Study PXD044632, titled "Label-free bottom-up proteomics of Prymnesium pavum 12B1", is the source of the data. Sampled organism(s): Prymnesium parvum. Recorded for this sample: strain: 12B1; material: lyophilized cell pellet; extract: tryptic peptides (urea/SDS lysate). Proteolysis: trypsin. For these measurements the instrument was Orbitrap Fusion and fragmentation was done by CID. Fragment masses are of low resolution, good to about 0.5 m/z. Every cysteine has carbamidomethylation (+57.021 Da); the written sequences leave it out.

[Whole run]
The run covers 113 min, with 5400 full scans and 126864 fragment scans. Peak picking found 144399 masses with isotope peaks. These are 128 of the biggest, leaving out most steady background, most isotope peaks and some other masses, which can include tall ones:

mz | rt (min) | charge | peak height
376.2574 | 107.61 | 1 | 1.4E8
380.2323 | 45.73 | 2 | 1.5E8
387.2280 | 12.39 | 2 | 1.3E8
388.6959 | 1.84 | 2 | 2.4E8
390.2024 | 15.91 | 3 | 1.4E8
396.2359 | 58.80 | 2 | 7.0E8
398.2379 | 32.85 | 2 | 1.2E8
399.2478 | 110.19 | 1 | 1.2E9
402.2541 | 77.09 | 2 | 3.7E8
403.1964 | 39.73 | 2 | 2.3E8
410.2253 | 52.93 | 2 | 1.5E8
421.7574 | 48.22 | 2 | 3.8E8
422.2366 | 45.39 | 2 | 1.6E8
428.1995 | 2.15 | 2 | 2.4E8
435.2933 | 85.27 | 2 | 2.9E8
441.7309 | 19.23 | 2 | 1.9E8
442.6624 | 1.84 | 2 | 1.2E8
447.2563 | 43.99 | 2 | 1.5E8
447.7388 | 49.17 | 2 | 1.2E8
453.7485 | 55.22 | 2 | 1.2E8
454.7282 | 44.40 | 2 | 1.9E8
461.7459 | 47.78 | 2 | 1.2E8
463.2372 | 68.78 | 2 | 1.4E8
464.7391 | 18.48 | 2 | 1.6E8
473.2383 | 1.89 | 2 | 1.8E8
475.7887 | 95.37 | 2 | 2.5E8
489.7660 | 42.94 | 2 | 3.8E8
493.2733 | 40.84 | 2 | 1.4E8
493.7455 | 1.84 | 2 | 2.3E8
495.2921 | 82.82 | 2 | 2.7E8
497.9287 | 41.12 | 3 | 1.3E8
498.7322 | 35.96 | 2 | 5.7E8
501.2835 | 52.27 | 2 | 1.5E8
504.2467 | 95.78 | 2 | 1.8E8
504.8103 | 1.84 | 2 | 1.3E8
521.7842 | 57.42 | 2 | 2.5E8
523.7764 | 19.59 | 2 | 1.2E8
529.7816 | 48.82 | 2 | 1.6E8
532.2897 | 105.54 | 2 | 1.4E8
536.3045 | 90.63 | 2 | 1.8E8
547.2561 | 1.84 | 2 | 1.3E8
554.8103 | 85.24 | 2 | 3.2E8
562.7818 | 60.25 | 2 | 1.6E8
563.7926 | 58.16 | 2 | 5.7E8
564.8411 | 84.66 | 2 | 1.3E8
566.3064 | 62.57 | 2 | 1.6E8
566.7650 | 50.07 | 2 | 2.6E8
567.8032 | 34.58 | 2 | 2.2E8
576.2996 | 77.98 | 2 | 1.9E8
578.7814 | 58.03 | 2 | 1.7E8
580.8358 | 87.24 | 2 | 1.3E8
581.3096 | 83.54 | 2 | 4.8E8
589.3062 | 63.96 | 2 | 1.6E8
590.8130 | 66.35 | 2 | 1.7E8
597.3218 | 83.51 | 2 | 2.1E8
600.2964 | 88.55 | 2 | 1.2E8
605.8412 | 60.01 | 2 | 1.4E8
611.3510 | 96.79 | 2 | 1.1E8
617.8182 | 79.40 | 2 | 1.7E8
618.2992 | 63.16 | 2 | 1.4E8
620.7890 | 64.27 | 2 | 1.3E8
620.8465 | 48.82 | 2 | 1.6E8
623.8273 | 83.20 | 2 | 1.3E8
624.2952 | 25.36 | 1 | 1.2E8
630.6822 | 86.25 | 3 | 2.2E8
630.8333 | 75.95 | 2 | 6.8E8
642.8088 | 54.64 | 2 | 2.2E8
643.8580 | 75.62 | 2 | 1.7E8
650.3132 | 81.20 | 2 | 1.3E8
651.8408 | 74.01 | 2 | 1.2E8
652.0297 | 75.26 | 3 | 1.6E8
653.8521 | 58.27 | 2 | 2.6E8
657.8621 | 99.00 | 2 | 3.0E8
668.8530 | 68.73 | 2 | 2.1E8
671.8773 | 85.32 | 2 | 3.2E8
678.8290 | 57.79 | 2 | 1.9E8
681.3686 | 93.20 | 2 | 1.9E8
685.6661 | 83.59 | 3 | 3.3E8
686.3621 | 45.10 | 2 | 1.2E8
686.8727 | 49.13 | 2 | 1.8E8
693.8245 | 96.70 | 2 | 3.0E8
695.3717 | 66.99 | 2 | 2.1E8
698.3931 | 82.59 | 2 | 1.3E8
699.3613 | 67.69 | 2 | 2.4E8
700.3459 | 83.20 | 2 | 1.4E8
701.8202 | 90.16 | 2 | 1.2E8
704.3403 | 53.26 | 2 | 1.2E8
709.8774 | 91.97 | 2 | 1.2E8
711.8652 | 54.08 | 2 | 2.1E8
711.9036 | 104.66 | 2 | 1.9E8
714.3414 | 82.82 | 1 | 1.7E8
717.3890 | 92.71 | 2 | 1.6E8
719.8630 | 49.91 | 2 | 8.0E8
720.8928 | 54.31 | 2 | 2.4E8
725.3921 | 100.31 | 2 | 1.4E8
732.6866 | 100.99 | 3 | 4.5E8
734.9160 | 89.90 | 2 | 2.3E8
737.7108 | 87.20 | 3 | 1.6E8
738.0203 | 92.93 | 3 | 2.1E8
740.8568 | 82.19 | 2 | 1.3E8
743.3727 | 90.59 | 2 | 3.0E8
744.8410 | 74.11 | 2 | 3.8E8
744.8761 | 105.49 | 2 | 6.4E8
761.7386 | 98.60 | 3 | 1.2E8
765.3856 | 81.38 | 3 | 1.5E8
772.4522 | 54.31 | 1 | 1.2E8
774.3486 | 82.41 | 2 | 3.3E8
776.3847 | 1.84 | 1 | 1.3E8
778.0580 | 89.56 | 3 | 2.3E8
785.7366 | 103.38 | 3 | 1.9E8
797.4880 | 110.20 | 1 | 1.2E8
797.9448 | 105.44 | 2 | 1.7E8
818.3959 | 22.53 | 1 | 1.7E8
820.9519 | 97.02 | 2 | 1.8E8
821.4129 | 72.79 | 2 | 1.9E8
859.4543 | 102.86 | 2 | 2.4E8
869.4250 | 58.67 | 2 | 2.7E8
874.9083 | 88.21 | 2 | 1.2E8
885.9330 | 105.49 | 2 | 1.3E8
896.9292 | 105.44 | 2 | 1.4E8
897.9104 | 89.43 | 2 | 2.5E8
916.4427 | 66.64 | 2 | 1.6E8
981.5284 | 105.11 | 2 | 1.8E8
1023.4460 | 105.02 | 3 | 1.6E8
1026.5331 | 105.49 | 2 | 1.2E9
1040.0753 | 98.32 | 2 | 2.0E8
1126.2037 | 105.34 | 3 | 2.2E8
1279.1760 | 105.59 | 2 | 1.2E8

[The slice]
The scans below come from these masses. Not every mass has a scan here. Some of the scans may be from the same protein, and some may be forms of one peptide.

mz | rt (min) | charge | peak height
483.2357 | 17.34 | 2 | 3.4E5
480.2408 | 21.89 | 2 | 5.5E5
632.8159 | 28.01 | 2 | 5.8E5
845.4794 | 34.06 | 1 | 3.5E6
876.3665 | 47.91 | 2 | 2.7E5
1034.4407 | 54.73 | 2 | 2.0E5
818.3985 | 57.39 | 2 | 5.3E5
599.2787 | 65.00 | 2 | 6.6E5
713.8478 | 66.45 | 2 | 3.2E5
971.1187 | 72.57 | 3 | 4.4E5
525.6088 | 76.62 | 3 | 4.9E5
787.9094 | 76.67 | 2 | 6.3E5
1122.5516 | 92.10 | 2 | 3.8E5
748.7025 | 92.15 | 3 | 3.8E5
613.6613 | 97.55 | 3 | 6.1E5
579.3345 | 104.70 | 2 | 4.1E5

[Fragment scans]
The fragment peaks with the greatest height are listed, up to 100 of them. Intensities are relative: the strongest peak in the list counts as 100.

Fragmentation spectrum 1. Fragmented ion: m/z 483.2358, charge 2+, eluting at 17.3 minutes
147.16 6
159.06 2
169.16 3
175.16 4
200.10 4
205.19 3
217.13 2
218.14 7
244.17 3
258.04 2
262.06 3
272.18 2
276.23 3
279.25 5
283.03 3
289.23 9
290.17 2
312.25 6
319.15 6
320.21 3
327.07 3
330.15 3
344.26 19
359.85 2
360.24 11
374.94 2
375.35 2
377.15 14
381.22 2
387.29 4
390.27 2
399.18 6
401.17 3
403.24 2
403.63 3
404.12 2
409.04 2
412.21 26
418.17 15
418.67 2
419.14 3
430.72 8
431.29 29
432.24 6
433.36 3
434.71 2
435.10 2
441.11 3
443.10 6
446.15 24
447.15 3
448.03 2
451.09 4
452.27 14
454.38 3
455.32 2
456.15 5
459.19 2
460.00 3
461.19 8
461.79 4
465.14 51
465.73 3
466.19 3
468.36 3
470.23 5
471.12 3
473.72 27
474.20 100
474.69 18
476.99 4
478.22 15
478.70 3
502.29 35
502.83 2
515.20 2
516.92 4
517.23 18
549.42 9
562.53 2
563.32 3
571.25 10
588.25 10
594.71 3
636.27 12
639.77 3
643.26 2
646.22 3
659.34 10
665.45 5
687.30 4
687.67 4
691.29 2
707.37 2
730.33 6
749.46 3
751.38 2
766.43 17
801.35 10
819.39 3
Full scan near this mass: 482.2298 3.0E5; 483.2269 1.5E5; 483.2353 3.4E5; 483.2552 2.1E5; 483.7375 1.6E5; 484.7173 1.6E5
Potential peptides:
#1 EGGGYAAAAAK 99%
Assignments:
* 147.16 = y1
* 159.06 = a2
* 169.16 = b2-H2O
* 218.14 = y2
* 244.17 = b3
* 283.03 = b4-H2O
* 289.23 = y3
* 360.24 = y4
* 431.29 = y5
* 432.24 = y5 iso1
* 446.15 = b5-H2O
* 447.15 = b5-H2O iso1
* 474.20 = prec-H2O++
* 502.29 = y6
* 517.23 = b6-H2O
* 588.25 = b7-H2O
* 659.34 = b8-H2O
* 665.45 = y7
* 730.33 = b9-H2O
* 801.35 = b10-H2O

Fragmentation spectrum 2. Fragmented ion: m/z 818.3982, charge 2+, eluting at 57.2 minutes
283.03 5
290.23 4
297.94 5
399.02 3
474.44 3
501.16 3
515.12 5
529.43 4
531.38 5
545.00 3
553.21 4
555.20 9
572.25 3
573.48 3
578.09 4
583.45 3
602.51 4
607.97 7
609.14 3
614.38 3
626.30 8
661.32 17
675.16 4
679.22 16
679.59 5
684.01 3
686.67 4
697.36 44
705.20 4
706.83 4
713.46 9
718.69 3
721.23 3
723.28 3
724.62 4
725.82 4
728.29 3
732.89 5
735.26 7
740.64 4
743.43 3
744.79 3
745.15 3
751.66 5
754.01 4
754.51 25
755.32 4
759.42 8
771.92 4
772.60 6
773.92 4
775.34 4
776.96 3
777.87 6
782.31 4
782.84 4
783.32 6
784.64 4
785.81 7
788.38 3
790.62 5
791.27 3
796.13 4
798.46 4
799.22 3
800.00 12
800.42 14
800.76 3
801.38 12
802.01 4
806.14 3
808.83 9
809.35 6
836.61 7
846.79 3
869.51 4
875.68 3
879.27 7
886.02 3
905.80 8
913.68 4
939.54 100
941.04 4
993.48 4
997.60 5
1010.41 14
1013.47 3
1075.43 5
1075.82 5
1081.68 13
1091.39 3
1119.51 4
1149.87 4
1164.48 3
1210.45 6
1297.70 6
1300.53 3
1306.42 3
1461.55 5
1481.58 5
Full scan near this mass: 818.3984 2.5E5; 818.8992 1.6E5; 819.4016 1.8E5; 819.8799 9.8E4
Potential peptides:
#1 GPPSSEAAPPALAEADR 99%
Assignments:
* 290.23 = y2
* 555.20 = b6
* 626.30 = b7
* 679.22 = b8-H2O
* 697.36 = b8
* 939.54 = y9
* 1010.41 = y10
* 1081.68 = y11
* 1297.70 = y13

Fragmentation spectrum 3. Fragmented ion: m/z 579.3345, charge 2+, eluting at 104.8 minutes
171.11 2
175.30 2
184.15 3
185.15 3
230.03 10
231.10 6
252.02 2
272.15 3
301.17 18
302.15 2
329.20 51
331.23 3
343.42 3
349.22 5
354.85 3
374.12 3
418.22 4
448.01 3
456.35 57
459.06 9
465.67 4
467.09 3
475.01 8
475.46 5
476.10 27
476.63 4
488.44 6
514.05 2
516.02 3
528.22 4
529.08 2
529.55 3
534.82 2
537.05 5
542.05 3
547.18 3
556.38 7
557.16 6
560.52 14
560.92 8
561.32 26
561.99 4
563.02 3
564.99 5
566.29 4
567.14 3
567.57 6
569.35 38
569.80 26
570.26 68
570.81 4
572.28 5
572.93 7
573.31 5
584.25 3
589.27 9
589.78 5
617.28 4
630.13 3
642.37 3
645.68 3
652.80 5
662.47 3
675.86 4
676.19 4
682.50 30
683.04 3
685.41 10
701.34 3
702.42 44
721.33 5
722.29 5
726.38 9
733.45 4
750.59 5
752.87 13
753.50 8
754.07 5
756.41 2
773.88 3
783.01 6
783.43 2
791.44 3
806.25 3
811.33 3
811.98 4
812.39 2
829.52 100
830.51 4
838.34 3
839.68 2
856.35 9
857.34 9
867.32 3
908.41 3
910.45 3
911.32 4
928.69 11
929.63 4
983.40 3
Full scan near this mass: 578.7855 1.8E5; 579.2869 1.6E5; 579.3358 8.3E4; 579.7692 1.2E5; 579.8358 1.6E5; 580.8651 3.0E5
Potential peptides:
#1 NDVFLLPALR 99%
Assignments:
* 175.30 = y1
* 230.03 = b2
* 301.17 = a3
* 329.20 = b3
* 456.35 = y4
* 459.06 = b4-NH3
* 476.10 = b4
* 561.32 = a5
* 569.35 = y5
* 570.26 = prec-H2O++
* 572.28 = b5-NH3
* 589.27 = b5
* 682.50 = y6
* 685.41 = b6-NH3
* 702.42 = b6
* 829.52 = y7
* 830.51 = y7 iso1
* 928.69 = y8
* 929.63 = y8 iso1

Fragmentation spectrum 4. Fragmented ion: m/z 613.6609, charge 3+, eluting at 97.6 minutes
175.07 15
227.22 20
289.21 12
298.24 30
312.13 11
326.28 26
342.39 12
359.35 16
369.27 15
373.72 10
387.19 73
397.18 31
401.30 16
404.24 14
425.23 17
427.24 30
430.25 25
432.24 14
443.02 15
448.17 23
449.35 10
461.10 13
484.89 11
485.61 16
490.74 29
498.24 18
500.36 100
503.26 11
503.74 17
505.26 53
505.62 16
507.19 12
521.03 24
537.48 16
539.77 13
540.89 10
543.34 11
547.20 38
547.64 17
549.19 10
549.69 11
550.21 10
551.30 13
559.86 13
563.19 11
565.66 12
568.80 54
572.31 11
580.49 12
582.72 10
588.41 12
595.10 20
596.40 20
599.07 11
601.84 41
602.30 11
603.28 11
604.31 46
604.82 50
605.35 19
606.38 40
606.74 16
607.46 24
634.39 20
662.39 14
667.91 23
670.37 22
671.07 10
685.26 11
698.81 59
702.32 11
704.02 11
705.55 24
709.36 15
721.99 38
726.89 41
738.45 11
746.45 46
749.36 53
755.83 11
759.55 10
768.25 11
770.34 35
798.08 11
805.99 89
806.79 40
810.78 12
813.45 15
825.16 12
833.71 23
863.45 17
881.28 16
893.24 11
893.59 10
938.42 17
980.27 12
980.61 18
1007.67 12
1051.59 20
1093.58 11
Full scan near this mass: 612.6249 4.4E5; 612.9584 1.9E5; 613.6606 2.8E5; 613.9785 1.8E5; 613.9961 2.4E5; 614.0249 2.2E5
Potential peptides:
#1 IDLTEMGLLGTGAHGVVR 99%
Assignments:
* 175.07 = y1
* 425.23 = b4-H2O
* 427.24 = y9++
* 430.25 = y4
* 500.36 = y15+++
* 568.80 = y12++
* 572.31 = b5
* 634.39 = y13++
* 698.81 = y14++
* 705.55 = b14++
* 749.36 = y15++
* 805.99 = y16++
* 863.45 = y17++

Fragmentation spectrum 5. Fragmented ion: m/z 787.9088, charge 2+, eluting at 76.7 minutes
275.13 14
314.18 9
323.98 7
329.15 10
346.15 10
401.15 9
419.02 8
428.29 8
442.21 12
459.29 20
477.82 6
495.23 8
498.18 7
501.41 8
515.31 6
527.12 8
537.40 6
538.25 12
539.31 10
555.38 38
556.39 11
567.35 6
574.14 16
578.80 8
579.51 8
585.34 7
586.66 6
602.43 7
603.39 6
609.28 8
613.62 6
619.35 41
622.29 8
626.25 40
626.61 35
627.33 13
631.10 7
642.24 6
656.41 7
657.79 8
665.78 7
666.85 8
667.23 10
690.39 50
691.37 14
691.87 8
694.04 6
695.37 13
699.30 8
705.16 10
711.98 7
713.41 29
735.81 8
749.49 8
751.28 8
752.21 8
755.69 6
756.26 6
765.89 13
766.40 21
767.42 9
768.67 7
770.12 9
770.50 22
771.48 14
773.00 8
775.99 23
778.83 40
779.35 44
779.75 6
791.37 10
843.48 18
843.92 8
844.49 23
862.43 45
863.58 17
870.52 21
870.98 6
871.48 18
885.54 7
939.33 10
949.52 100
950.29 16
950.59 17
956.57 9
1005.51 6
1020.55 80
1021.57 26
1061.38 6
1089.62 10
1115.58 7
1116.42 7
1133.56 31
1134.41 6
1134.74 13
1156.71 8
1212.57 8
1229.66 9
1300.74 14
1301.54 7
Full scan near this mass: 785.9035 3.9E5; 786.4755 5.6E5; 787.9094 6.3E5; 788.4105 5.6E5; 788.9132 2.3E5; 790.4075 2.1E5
Potential peptides:
#1 LEAQLASATACLAQK 99%
Assignments:
* 275.13 = y2
* 314.18 = b3
* 346.15 = y3
* 442.21 = b4
* 459.29 = y4
* 537.40 = b5-H2O
* 538.25 = b5-NH3
* 555.38 = b5
* 556.39 = b5 iso1
* 567.35 = y11++
* 609.28 = b6-NH3
* 619.35 = y5
* 626.25 = b6
* 666.85 = y13++
* 690.39 = y6
* 691.37 = y6 iso1
* 695.37 = b7-H2O
* 713.41 = b7
* 766.40 = b8-H2O
* 779.35 = prec-H2O++
* 791.37 = y7
* 844.49 = y8-H2O
* 862.43 = y8
* 863.58 = y8 iso1
* 885.54 = b9
* 949.52 = y9
* 956.57 = b10
* 1020.55 = y10
* 1021.57 = y10 iso1
* 1115.58 = y11-H2O
* 1133.56 = y11
* 1134.41 = y11 iso1
* 1212.57 = b12-NH3
* 1229.66 = b12
* 1300.74 = b13

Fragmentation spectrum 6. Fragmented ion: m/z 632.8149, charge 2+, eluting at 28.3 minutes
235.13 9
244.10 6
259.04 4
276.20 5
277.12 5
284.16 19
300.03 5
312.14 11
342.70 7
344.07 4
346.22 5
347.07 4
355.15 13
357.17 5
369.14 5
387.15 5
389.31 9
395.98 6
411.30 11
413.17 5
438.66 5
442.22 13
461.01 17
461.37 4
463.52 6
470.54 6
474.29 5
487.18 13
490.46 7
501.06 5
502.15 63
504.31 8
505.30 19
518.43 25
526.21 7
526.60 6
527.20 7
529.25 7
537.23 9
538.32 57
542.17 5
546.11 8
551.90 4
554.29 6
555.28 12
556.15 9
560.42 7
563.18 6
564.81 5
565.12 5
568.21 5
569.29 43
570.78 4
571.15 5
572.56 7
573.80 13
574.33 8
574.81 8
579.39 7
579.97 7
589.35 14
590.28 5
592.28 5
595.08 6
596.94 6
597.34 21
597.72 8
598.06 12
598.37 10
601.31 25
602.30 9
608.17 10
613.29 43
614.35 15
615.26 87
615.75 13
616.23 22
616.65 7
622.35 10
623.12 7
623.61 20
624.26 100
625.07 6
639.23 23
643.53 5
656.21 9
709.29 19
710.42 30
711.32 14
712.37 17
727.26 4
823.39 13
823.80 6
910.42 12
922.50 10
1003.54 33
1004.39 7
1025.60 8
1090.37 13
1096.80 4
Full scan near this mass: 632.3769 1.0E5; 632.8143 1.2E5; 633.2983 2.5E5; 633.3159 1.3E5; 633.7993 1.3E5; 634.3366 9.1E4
Potential peptides:
#1 APADSLATPHER 99%
Assignments:
* 355.15 = b4
* 442.22 = b5
* 537.23 = b6-H2O
* 538.32 = y4
* 555.28 = b6
* 597.34 = y11++
* 622.35 = y5-NH3
* 624.26 = prec-H2O++
* 639.23 = y5
* 709.29 = b8-H2O
* 710.42 = y6
* 711.32 = y6 iso1
* 823.39 = y7
* 910.42 = y8
* 1025.60 = y9

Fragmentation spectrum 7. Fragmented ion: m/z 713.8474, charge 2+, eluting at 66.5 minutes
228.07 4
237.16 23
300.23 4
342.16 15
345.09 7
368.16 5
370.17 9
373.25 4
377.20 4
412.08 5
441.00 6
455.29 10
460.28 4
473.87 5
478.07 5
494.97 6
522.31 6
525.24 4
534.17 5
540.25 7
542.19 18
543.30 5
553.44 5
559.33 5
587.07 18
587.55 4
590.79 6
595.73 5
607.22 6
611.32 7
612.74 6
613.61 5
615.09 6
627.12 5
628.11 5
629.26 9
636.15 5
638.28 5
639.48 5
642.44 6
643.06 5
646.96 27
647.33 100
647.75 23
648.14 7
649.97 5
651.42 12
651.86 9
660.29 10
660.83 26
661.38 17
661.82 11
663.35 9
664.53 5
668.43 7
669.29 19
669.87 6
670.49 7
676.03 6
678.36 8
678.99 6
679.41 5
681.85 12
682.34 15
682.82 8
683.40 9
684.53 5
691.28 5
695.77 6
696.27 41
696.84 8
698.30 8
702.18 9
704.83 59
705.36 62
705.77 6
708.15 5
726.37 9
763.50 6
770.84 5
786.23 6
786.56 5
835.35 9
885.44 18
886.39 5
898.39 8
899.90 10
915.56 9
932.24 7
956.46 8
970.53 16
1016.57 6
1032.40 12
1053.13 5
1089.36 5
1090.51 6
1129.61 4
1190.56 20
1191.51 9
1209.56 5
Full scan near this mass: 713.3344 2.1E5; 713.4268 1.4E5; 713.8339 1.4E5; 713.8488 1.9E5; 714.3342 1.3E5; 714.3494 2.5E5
Potential peptides:
#1 KPNGQTSTAFGTFA 98%
Assignments:
* 237.16 = y2
* 377.20 = y4-H2O
* 525.24 = b5
* 542.19 = y5
* 543.30 = y5 iso1
* 696.27 = b7-NH3 or y7-H2O
* 704.83 = prec-H2O++
* 885.44 = b9
* 886.39 = b9 iso1
* 1032.40 = b10
* 1190.56 = b12
* 1191.51 = b12 iso1

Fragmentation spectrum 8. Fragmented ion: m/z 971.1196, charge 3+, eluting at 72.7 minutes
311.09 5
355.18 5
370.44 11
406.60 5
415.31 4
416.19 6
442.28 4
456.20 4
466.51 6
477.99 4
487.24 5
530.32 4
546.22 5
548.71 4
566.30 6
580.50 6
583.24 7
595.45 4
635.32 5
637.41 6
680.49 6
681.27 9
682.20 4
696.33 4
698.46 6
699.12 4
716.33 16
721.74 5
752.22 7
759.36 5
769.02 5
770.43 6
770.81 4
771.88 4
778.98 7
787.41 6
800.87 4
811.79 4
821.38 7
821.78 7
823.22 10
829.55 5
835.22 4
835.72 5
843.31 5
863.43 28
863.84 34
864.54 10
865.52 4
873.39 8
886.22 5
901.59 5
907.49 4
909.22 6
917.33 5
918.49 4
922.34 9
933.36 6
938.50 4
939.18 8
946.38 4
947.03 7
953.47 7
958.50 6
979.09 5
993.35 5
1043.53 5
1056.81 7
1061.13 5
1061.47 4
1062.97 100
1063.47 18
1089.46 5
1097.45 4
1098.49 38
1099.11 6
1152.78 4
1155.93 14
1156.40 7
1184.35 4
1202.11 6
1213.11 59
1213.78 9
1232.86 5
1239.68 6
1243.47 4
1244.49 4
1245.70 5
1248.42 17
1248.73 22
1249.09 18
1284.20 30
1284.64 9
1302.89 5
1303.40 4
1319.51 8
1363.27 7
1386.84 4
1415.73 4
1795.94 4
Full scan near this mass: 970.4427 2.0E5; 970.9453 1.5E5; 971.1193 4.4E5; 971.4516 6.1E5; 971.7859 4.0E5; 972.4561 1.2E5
Potential peptides:
#1 VSSAAANDAPADEALTDSEEPREELPAR 99%
Assignments:
* 416.19 = b5
* 456.20 = y4
* 487.24 = b6
* 583.24 = b7-H2O
* 696.33 = y6-H2O
* 716.33 = b8
* 787.41 = b9
* 821.38 = y14++
* 979.09 = y17++
* 1062.97 = y19++
* 1098.49 = y20++
* 1155.93 = y21++
* 1213.11 = y22++
* 1248.73 = y23++
* 1284.20 = y24++
* 1319.51 = y25++
* 1363.27 = y26++

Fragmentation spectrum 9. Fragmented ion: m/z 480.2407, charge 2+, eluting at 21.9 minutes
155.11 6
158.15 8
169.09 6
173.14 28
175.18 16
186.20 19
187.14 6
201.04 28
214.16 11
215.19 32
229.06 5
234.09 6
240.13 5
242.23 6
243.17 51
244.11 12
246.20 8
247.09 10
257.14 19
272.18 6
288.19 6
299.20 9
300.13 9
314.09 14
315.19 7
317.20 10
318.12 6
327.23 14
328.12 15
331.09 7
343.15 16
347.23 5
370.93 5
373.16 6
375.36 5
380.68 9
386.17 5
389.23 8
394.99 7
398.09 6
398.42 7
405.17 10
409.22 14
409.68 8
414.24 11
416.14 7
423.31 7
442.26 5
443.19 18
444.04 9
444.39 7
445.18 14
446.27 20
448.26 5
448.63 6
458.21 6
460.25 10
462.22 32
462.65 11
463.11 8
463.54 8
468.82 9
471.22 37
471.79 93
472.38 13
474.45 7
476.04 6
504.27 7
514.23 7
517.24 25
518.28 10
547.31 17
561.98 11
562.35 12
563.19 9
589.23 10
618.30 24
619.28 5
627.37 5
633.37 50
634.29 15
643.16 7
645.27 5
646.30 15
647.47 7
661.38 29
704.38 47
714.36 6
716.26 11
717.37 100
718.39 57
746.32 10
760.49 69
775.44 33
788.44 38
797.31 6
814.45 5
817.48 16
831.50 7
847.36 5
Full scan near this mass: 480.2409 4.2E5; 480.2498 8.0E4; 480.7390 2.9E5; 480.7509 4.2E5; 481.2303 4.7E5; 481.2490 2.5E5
Potential peptides:
#1 LEAEAEAAR 99%
Assignments:
* 158.15 = y1-NH3
* 175.18 = y1
* 215.19 = a2
* 243.17 = b2
* 246.20 = y2
* 299.20 = y3-H2O
* 314.09 = b3
* 317.20 = y3
* 443.19 = b4
* 446.27 = y4
* 471.22 = prec-H2O++
* 514.23 = b5
* 517.24 = y5
* 518.28 = y5 iso1
* 646.30 = y6
* 647.47 = y6 iso1
* 714.36 = b7
* 717.37 = y7
* 718.39 = y7 iso1

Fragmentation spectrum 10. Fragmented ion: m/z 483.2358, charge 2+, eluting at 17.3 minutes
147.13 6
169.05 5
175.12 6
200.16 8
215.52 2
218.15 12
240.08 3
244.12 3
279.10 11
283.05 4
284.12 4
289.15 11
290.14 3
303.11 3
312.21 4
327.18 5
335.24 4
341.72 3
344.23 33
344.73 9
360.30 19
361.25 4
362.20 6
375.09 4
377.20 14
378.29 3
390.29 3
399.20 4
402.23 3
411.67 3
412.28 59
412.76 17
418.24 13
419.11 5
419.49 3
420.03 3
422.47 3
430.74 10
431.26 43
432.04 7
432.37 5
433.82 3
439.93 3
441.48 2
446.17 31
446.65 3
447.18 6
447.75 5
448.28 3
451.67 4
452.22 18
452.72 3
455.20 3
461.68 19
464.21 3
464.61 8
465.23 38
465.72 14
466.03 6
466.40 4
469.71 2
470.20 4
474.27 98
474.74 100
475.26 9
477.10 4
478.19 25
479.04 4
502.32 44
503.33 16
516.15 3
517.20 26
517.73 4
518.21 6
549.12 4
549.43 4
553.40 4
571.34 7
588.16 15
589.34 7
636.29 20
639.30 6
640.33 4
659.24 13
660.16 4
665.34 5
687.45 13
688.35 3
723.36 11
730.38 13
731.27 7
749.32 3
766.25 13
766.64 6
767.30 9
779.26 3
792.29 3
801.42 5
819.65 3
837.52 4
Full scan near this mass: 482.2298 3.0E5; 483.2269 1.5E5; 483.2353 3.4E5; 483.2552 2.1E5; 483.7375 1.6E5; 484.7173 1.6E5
The same precursor as scan 1 and at about the same time. Shared peaks include scan 1's b3, y1, y2, y3, y4, y5, y6 and y7.
Potential peptides:
#1 EGGGYAAAAAK 99%
Assignments:
* 147.13 = y1
* 169.05 = b2-H2O
* 200.16 = y2-H2O
* 218.15 = y2
* 244.12 = b3
* 283.05 = b4-H2O
* 289.15 = y3
* 360.30 = y4
* 361.25 = y4 iso1
* 431.26 = y5
* 446.17 = b5-H2O
* 464.21 = b5
* 474.27 = prec-H2O++
* 502.32 = y6
* 503.33 = y6 iso1
* 517.20 = b6-H2O
* 588.16 = b7-H2O
* 589.34 = b7-H2O iso1
* 659.24 = b8-H2O
* 660.16 = b8-H2O iso1
* 665.34 = y7
* 730.38 = b9-H2O
* 731.27 = b9-H2O iso1
* 801.42 = b10-H2O

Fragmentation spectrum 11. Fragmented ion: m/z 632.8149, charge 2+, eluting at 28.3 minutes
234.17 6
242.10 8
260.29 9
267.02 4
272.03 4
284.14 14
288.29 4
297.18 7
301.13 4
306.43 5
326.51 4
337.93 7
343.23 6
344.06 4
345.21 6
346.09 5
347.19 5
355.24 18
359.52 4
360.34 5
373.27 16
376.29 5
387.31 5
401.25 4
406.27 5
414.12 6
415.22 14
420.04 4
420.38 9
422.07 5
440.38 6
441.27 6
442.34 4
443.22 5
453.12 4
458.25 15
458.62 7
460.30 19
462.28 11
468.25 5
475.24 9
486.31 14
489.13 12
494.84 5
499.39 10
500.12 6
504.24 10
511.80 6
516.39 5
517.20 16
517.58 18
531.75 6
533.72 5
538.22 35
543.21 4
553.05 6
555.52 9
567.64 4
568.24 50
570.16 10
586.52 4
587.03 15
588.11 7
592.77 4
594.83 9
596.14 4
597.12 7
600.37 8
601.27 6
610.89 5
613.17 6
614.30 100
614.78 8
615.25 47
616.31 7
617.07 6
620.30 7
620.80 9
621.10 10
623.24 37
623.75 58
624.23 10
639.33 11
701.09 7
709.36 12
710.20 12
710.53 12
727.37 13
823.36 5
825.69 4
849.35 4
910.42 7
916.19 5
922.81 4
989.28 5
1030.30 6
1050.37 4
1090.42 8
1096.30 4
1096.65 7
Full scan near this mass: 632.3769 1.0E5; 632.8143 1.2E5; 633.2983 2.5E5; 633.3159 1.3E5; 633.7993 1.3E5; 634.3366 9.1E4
The same precursor as scan 6 and at about the same time. Shared peaks include that scan's b4, b6, y4, y5, y6, y7 and y8.
Potential peptides:
#1 APADSLATPHER 99%
Assignments:
* 355.24 = b4
* 414.12 = a5
* 441.27 = y3
* 538.22 = y4
* 555.52 = b6
* 623.75 = prec-H2O++
* 639.33 = y5
* 709.36 = b8-H2O
* 710.20 = y6
* 727.37 = b8
* 823.36 = y7
* 910.42 = y8
* 1090.42 = b11
* 1096.65 = y10

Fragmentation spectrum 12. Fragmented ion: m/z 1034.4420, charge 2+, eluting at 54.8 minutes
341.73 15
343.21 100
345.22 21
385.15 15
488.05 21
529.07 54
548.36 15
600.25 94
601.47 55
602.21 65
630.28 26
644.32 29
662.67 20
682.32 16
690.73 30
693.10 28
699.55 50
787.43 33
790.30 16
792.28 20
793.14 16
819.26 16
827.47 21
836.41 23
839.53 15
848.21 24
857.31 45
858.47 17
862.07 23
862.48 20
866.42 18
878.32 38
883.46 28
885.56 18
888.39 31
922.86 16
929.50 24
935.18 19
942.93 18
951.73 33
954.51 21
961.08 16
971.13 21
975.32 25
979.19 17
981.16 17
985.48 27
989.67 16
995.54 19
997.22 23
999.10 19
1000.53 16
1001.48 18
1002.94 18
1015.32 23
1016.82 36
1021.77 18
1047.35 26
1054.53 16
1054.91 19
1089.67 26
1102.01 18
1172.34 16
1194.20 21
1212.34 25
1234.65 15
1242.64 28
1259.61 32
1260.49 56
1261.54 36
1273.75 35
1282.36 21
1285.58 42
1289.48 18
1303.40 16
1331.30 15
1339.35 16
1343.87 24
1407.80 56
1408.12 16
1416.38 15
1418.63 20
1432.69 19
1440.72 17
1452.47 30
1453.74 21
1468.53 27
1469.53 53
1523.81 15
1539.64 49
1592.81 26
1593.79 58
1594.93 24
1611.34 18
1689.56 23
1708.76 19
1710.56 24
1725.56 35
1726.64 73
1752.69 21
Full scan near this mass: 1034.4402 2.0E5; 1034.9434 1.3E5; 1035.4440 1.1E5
Potential peptides:
#1 STQDDDFGNSGSASVAADPAR 99%
Assignments:
* 343.21 = y3
* 529.07 = y5 or b5-H2O
* 600.25 = y6
* 602.21 = y13++
* 630.28 = y14++
* 644.32 = b6-H2O
* 682.32 = y7-NH3
* 699.55 = y7
* 792.28 = b7-NH3
* 848.21 = b8-H2O
* 857.31 = y9
* 858.47 = y9 iso1
* 866.42 = b8
* 1001.48 = y11
* 1259.61 = y14
* 1282.36 = b13
* 1468.53 = b15
* 1539.64 = b16
* 1725.56 = b18

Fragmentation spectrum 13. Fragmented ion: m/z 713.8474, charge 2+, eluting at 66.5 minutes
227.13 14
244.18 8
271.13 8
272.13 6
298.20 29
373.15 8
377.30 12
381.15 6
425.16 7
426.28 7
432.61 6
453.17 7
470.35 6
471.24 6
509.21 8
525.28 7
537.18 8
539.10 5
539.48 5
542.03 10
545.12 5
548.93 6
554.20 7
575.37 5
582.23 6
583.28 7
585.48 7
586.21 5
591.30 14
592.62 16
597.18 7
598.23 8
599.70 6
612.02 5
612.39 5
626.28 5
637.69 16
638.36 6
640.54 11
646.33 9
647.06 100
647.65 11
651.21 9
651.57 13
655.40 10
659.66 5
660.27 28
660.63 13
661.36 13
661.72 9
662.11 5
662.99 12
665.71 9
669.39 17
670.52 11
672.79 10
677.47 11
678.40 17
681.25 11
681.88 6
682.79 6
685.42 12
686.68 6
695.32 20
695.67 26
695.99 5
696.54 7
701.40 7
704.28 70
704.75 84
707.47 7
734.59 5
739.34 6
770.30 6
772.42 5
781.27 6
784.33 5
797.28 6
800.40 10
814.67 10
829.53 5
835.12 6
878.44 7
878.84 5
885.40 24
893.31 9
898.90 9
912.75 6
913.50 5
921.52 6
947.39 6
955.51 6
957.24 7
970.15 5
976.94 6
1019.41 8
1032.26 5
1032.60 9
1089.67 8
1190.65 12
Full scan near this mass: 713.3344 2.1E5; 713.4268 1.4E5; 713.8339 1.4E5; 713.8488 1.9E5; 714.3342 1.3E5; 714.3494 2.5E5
Same precursor as scan 7 and at about the same time. Shared peaks include that scan's b5, b9, b10, b12 and y5.
Potential peptides:
#1 KPNGQTSTAFGTFA 99%
Assignments:
* 525.28 = b5
* 542.03 = y5
* 626.28 = b6
* 695.32 = b7-H2O
* 704.75 = prec-H2O++
* 797.28 = b8-NH3
* 885.40 = b9
* 1032.60 = b10
* 1089.67 = b11
* 1190.65 = b12

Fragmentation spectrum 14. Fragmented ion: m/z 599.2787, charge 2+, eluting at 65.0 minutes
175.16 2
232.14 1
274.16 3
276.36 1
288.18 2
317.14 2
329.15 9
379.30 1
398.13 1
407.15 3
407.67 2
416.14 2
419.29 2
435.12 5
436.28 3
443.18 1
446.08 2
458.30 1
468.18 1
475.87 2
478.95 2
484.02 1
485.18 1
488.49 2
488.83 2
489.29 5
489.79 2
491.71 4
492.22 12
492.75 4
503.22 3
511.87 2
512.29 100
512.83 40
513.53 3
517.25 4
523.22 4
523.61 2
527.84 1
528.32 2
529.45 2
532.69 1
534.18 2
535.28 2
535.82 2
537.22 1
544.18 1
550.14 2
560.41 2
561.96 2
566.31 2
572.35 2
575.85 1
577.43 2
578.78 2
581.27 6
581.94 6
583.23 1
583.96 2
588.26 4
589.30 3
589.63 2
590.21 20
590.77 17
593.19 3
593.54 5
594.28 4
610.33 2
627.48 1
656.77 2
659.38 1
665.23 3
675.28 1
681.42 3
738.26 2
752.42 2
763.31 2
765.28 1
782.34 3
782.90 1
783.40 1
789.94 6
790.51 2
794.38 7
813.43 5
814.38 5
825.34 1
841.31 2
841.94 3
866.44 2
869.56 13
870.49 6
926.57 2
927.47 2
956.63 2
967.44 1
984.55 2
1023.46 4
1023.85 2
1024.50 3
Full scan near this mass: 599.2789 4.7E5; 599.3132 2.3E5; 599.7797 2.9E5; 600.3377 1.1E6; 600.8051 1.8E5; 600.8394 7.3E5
Potential peptides:
#1 SSPGSSEFMLR 99%
Assignments:
* 288.18 = y2
* 329.15 = b4
* 419.29 = y3
* 503.22 = b6
* 512.29 = y9++
* 590.21 = prec-H2O++
* 782.34 = y6
* 869.56 = y7
* 870.49 = y7 iso1
* 926.57 = y8

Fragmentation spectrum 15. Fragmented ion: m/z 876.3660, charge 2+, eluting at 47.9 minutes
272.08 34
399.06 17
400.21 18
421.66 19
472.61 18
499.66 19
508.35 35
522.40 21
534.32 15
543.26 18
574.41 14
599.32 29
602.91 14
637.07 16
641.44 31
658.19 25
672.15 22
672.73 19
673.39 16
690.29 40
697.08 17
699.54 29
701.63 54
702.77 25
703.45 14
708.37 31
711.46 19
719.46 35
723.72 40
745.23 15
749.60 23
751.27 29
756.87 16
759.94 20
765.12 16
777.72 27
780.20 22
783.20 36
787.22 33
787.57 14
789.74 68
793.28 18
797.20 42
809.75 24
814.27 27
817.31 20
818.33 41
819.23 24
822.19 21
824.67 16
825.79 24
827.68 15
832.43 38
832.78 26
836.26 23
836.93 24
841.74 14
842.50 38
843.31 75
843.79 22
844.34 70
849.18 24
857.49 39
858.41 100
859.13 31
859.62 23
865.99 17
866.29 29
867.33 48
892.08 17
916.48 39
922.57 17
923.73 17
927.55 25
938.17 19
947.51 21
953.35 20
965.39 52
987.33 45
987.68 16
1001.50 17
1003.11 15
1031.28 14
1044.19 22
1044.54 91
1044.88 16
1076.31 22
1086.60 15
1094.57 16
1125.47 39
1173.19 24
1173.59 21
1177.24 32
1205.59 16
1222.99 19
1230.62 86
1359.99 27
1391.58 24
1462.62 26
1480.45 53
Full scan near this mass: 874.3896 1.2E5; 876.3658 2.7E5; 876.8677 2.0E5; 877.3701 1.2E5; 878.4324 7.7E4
Potential peptides:
#1 ASFSEGEGAEEEEGAPR 99%
Assignments:
* 272.08 = y2
* 400.21 = y4
* 658.19 = y6
* 690.29 = b7-H2O
* 708.37 = b7
* 723.72 = y14++
* 765.12 = b8
* 787.22 = y7
* 797.20 = y15++
* 818.33 = b9-H2O
* 819.23 = b9-H2O iso1
* 836.26 = b9
* 867.33 = prec-H2O++
* 916.48 = y8
* 965.39 = b10
* 987.33 = y9
* 1044.54 = y10
* 1076.31 = b11-H2O
* 1094.57 = b11
* 1173.59 = y11
* 1230.62 = y12
* 1391.58 = b14-H2O
* 1462.62 = b15-H2O
* 1480.45 = b15

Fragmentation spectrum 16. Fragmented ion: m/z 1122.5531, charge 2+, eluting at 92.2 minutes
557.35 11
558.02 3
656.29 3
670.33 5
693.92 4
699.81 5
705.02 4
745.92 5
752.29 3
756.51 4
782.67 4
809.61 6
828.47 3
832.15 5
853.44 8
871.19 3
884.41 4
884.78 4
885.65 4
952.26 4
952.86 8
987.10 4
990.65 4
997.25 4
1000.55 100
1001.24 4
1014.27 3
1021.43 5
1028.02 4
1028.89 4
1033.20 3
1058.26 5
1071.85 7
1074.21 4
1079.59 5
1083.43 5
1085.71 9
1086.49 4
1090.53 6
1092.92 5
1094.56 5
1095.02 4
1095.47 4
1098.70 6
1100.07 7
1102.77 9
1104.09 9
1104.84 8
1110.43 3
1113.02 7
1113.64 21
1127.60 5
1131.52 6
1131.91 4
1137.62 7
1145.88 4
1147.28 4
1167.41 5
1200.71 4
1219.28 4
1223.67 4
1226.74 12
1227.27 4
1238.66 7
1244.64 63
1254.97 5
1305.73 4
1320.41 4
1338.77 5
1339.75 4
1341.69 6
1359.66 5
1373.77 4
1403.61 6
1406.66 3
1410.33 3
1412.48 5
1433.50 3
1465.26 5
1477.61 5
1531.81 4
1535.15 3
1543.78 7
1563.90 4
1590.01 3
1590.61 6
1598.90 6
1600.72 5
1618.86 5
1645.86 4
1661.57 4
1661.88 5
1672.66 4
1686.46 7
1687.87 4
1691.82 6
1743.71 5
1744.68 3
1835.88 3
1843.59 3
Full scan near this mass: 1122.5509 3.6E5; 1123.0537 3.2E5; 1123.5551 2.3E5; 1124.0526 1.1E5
Potential peptides:
#1 AIAEAAVSSAEMLPSDPEQLSK 90%
Assignments:
* 853.44 = b10-H2O
* 1000.55 = y9 or b11
* 1113.64 = y10
* 1131.52 = b12
* 1226.74 = b13-H2O or y11-H2O
* 1244.64 = y11
* 1341.69 = b14
* 1373.77 = y12
* 1531.81 = y14
* 1543.78 = b16
* 1618.86 = y15

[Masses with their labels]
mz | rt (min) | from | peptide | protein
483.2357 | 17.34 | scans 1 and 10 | EGGGYAAAAAK | Uncharacterized protein (A0AB34JWE0)
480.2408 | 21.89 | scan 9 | LEAEAEAAR | Uncharacterized protein (A0AB34JWE0)
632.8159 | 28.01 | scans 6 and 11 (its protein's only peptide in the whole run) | APADSLATPHER | LsmAD domain-containing protein (A0AB34JE63) (rests on one peptide)
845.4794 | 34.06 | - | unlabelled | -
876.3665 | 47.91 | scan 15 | ASFSEGEGAEEEEGAPR | Nucleolar protein 11 C-terminal domain-containing protein (A0AB34IKU9)
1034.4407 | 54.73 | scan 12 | STQDDDFGNSGSASVAADPAR | Uncharacterized protein (A0AB34JWE0)
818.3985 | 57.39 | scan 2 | GPPSSEAAPPALAEADR | Uncharacterized protein (A0AB34JHP2)
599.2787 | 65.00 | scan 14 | SSPGSSEFMLR | Uncharacterized protein (A0AB34JWE0)
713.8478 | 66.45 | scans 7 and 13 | KPNGQTSTAFGTFA | ODAD1 central coiled coil region domain-containing protein (A0AB34ICV5)
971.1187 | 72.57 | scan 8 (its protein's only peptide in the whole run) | VSSAAANDAPADEALTDSEEPREELPAR | Uncharacterized protein (A0AB34J0B8) (rests on one peptide)
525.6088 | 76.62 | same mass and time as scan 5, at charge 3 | LEAQLASATACLAQK | Uncharacterized protein (A0AB34JHP2)
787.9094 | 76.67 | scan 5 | LEAQLASATACLAQK | Uncharacterized protein (A0AB34JHP2)
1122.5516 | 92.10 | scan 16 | AIAEAAVSSAEMLPSDPEQLSK | Uncharacterized protein (A0AB34JHP2)
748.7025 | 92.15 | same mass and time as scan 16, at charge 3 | AIAEAAVSSAEMLPSDPEQLSK | Uncharacterized protein (A0AB34JHP2)
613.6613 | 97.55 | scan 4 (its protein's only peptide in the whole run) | IDLTEMGLLGTGAHGVVR | non-specific serine/threonine protein kinase (A0AB34IVH8) (rests on one peptide)
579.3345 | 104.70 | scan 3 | NDVFLLPALR | Nucleolar protein 11 C-terminal domain-containing protein (A0AB34IKU9)

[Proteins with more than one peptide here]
- Scans 1, 9, 10, 12 and 14: 4 peptides of Uncharacterized protein (AB1Y20_020023, A0AB34JWE0). These scans cover residues 332-342, 725-735, 1185-1193 and 1225-1245 of its 1332 residues.
- Scans 2, 5 and 16: 3 peptides of Uncharacterized protein (AB1Y20_022196, A0AB34JHP2). These scans cover residues 113-129, 175-189 and 220-241 of its 322 residues.
- Scans 3 and 15: 2 peptides of Nucleolar protein 11 C-terminal domain-containing protein (AB1Y20_011745, A0AB34IKU9). These scans cover residues 475-491 and 641-650 of its 758 residues.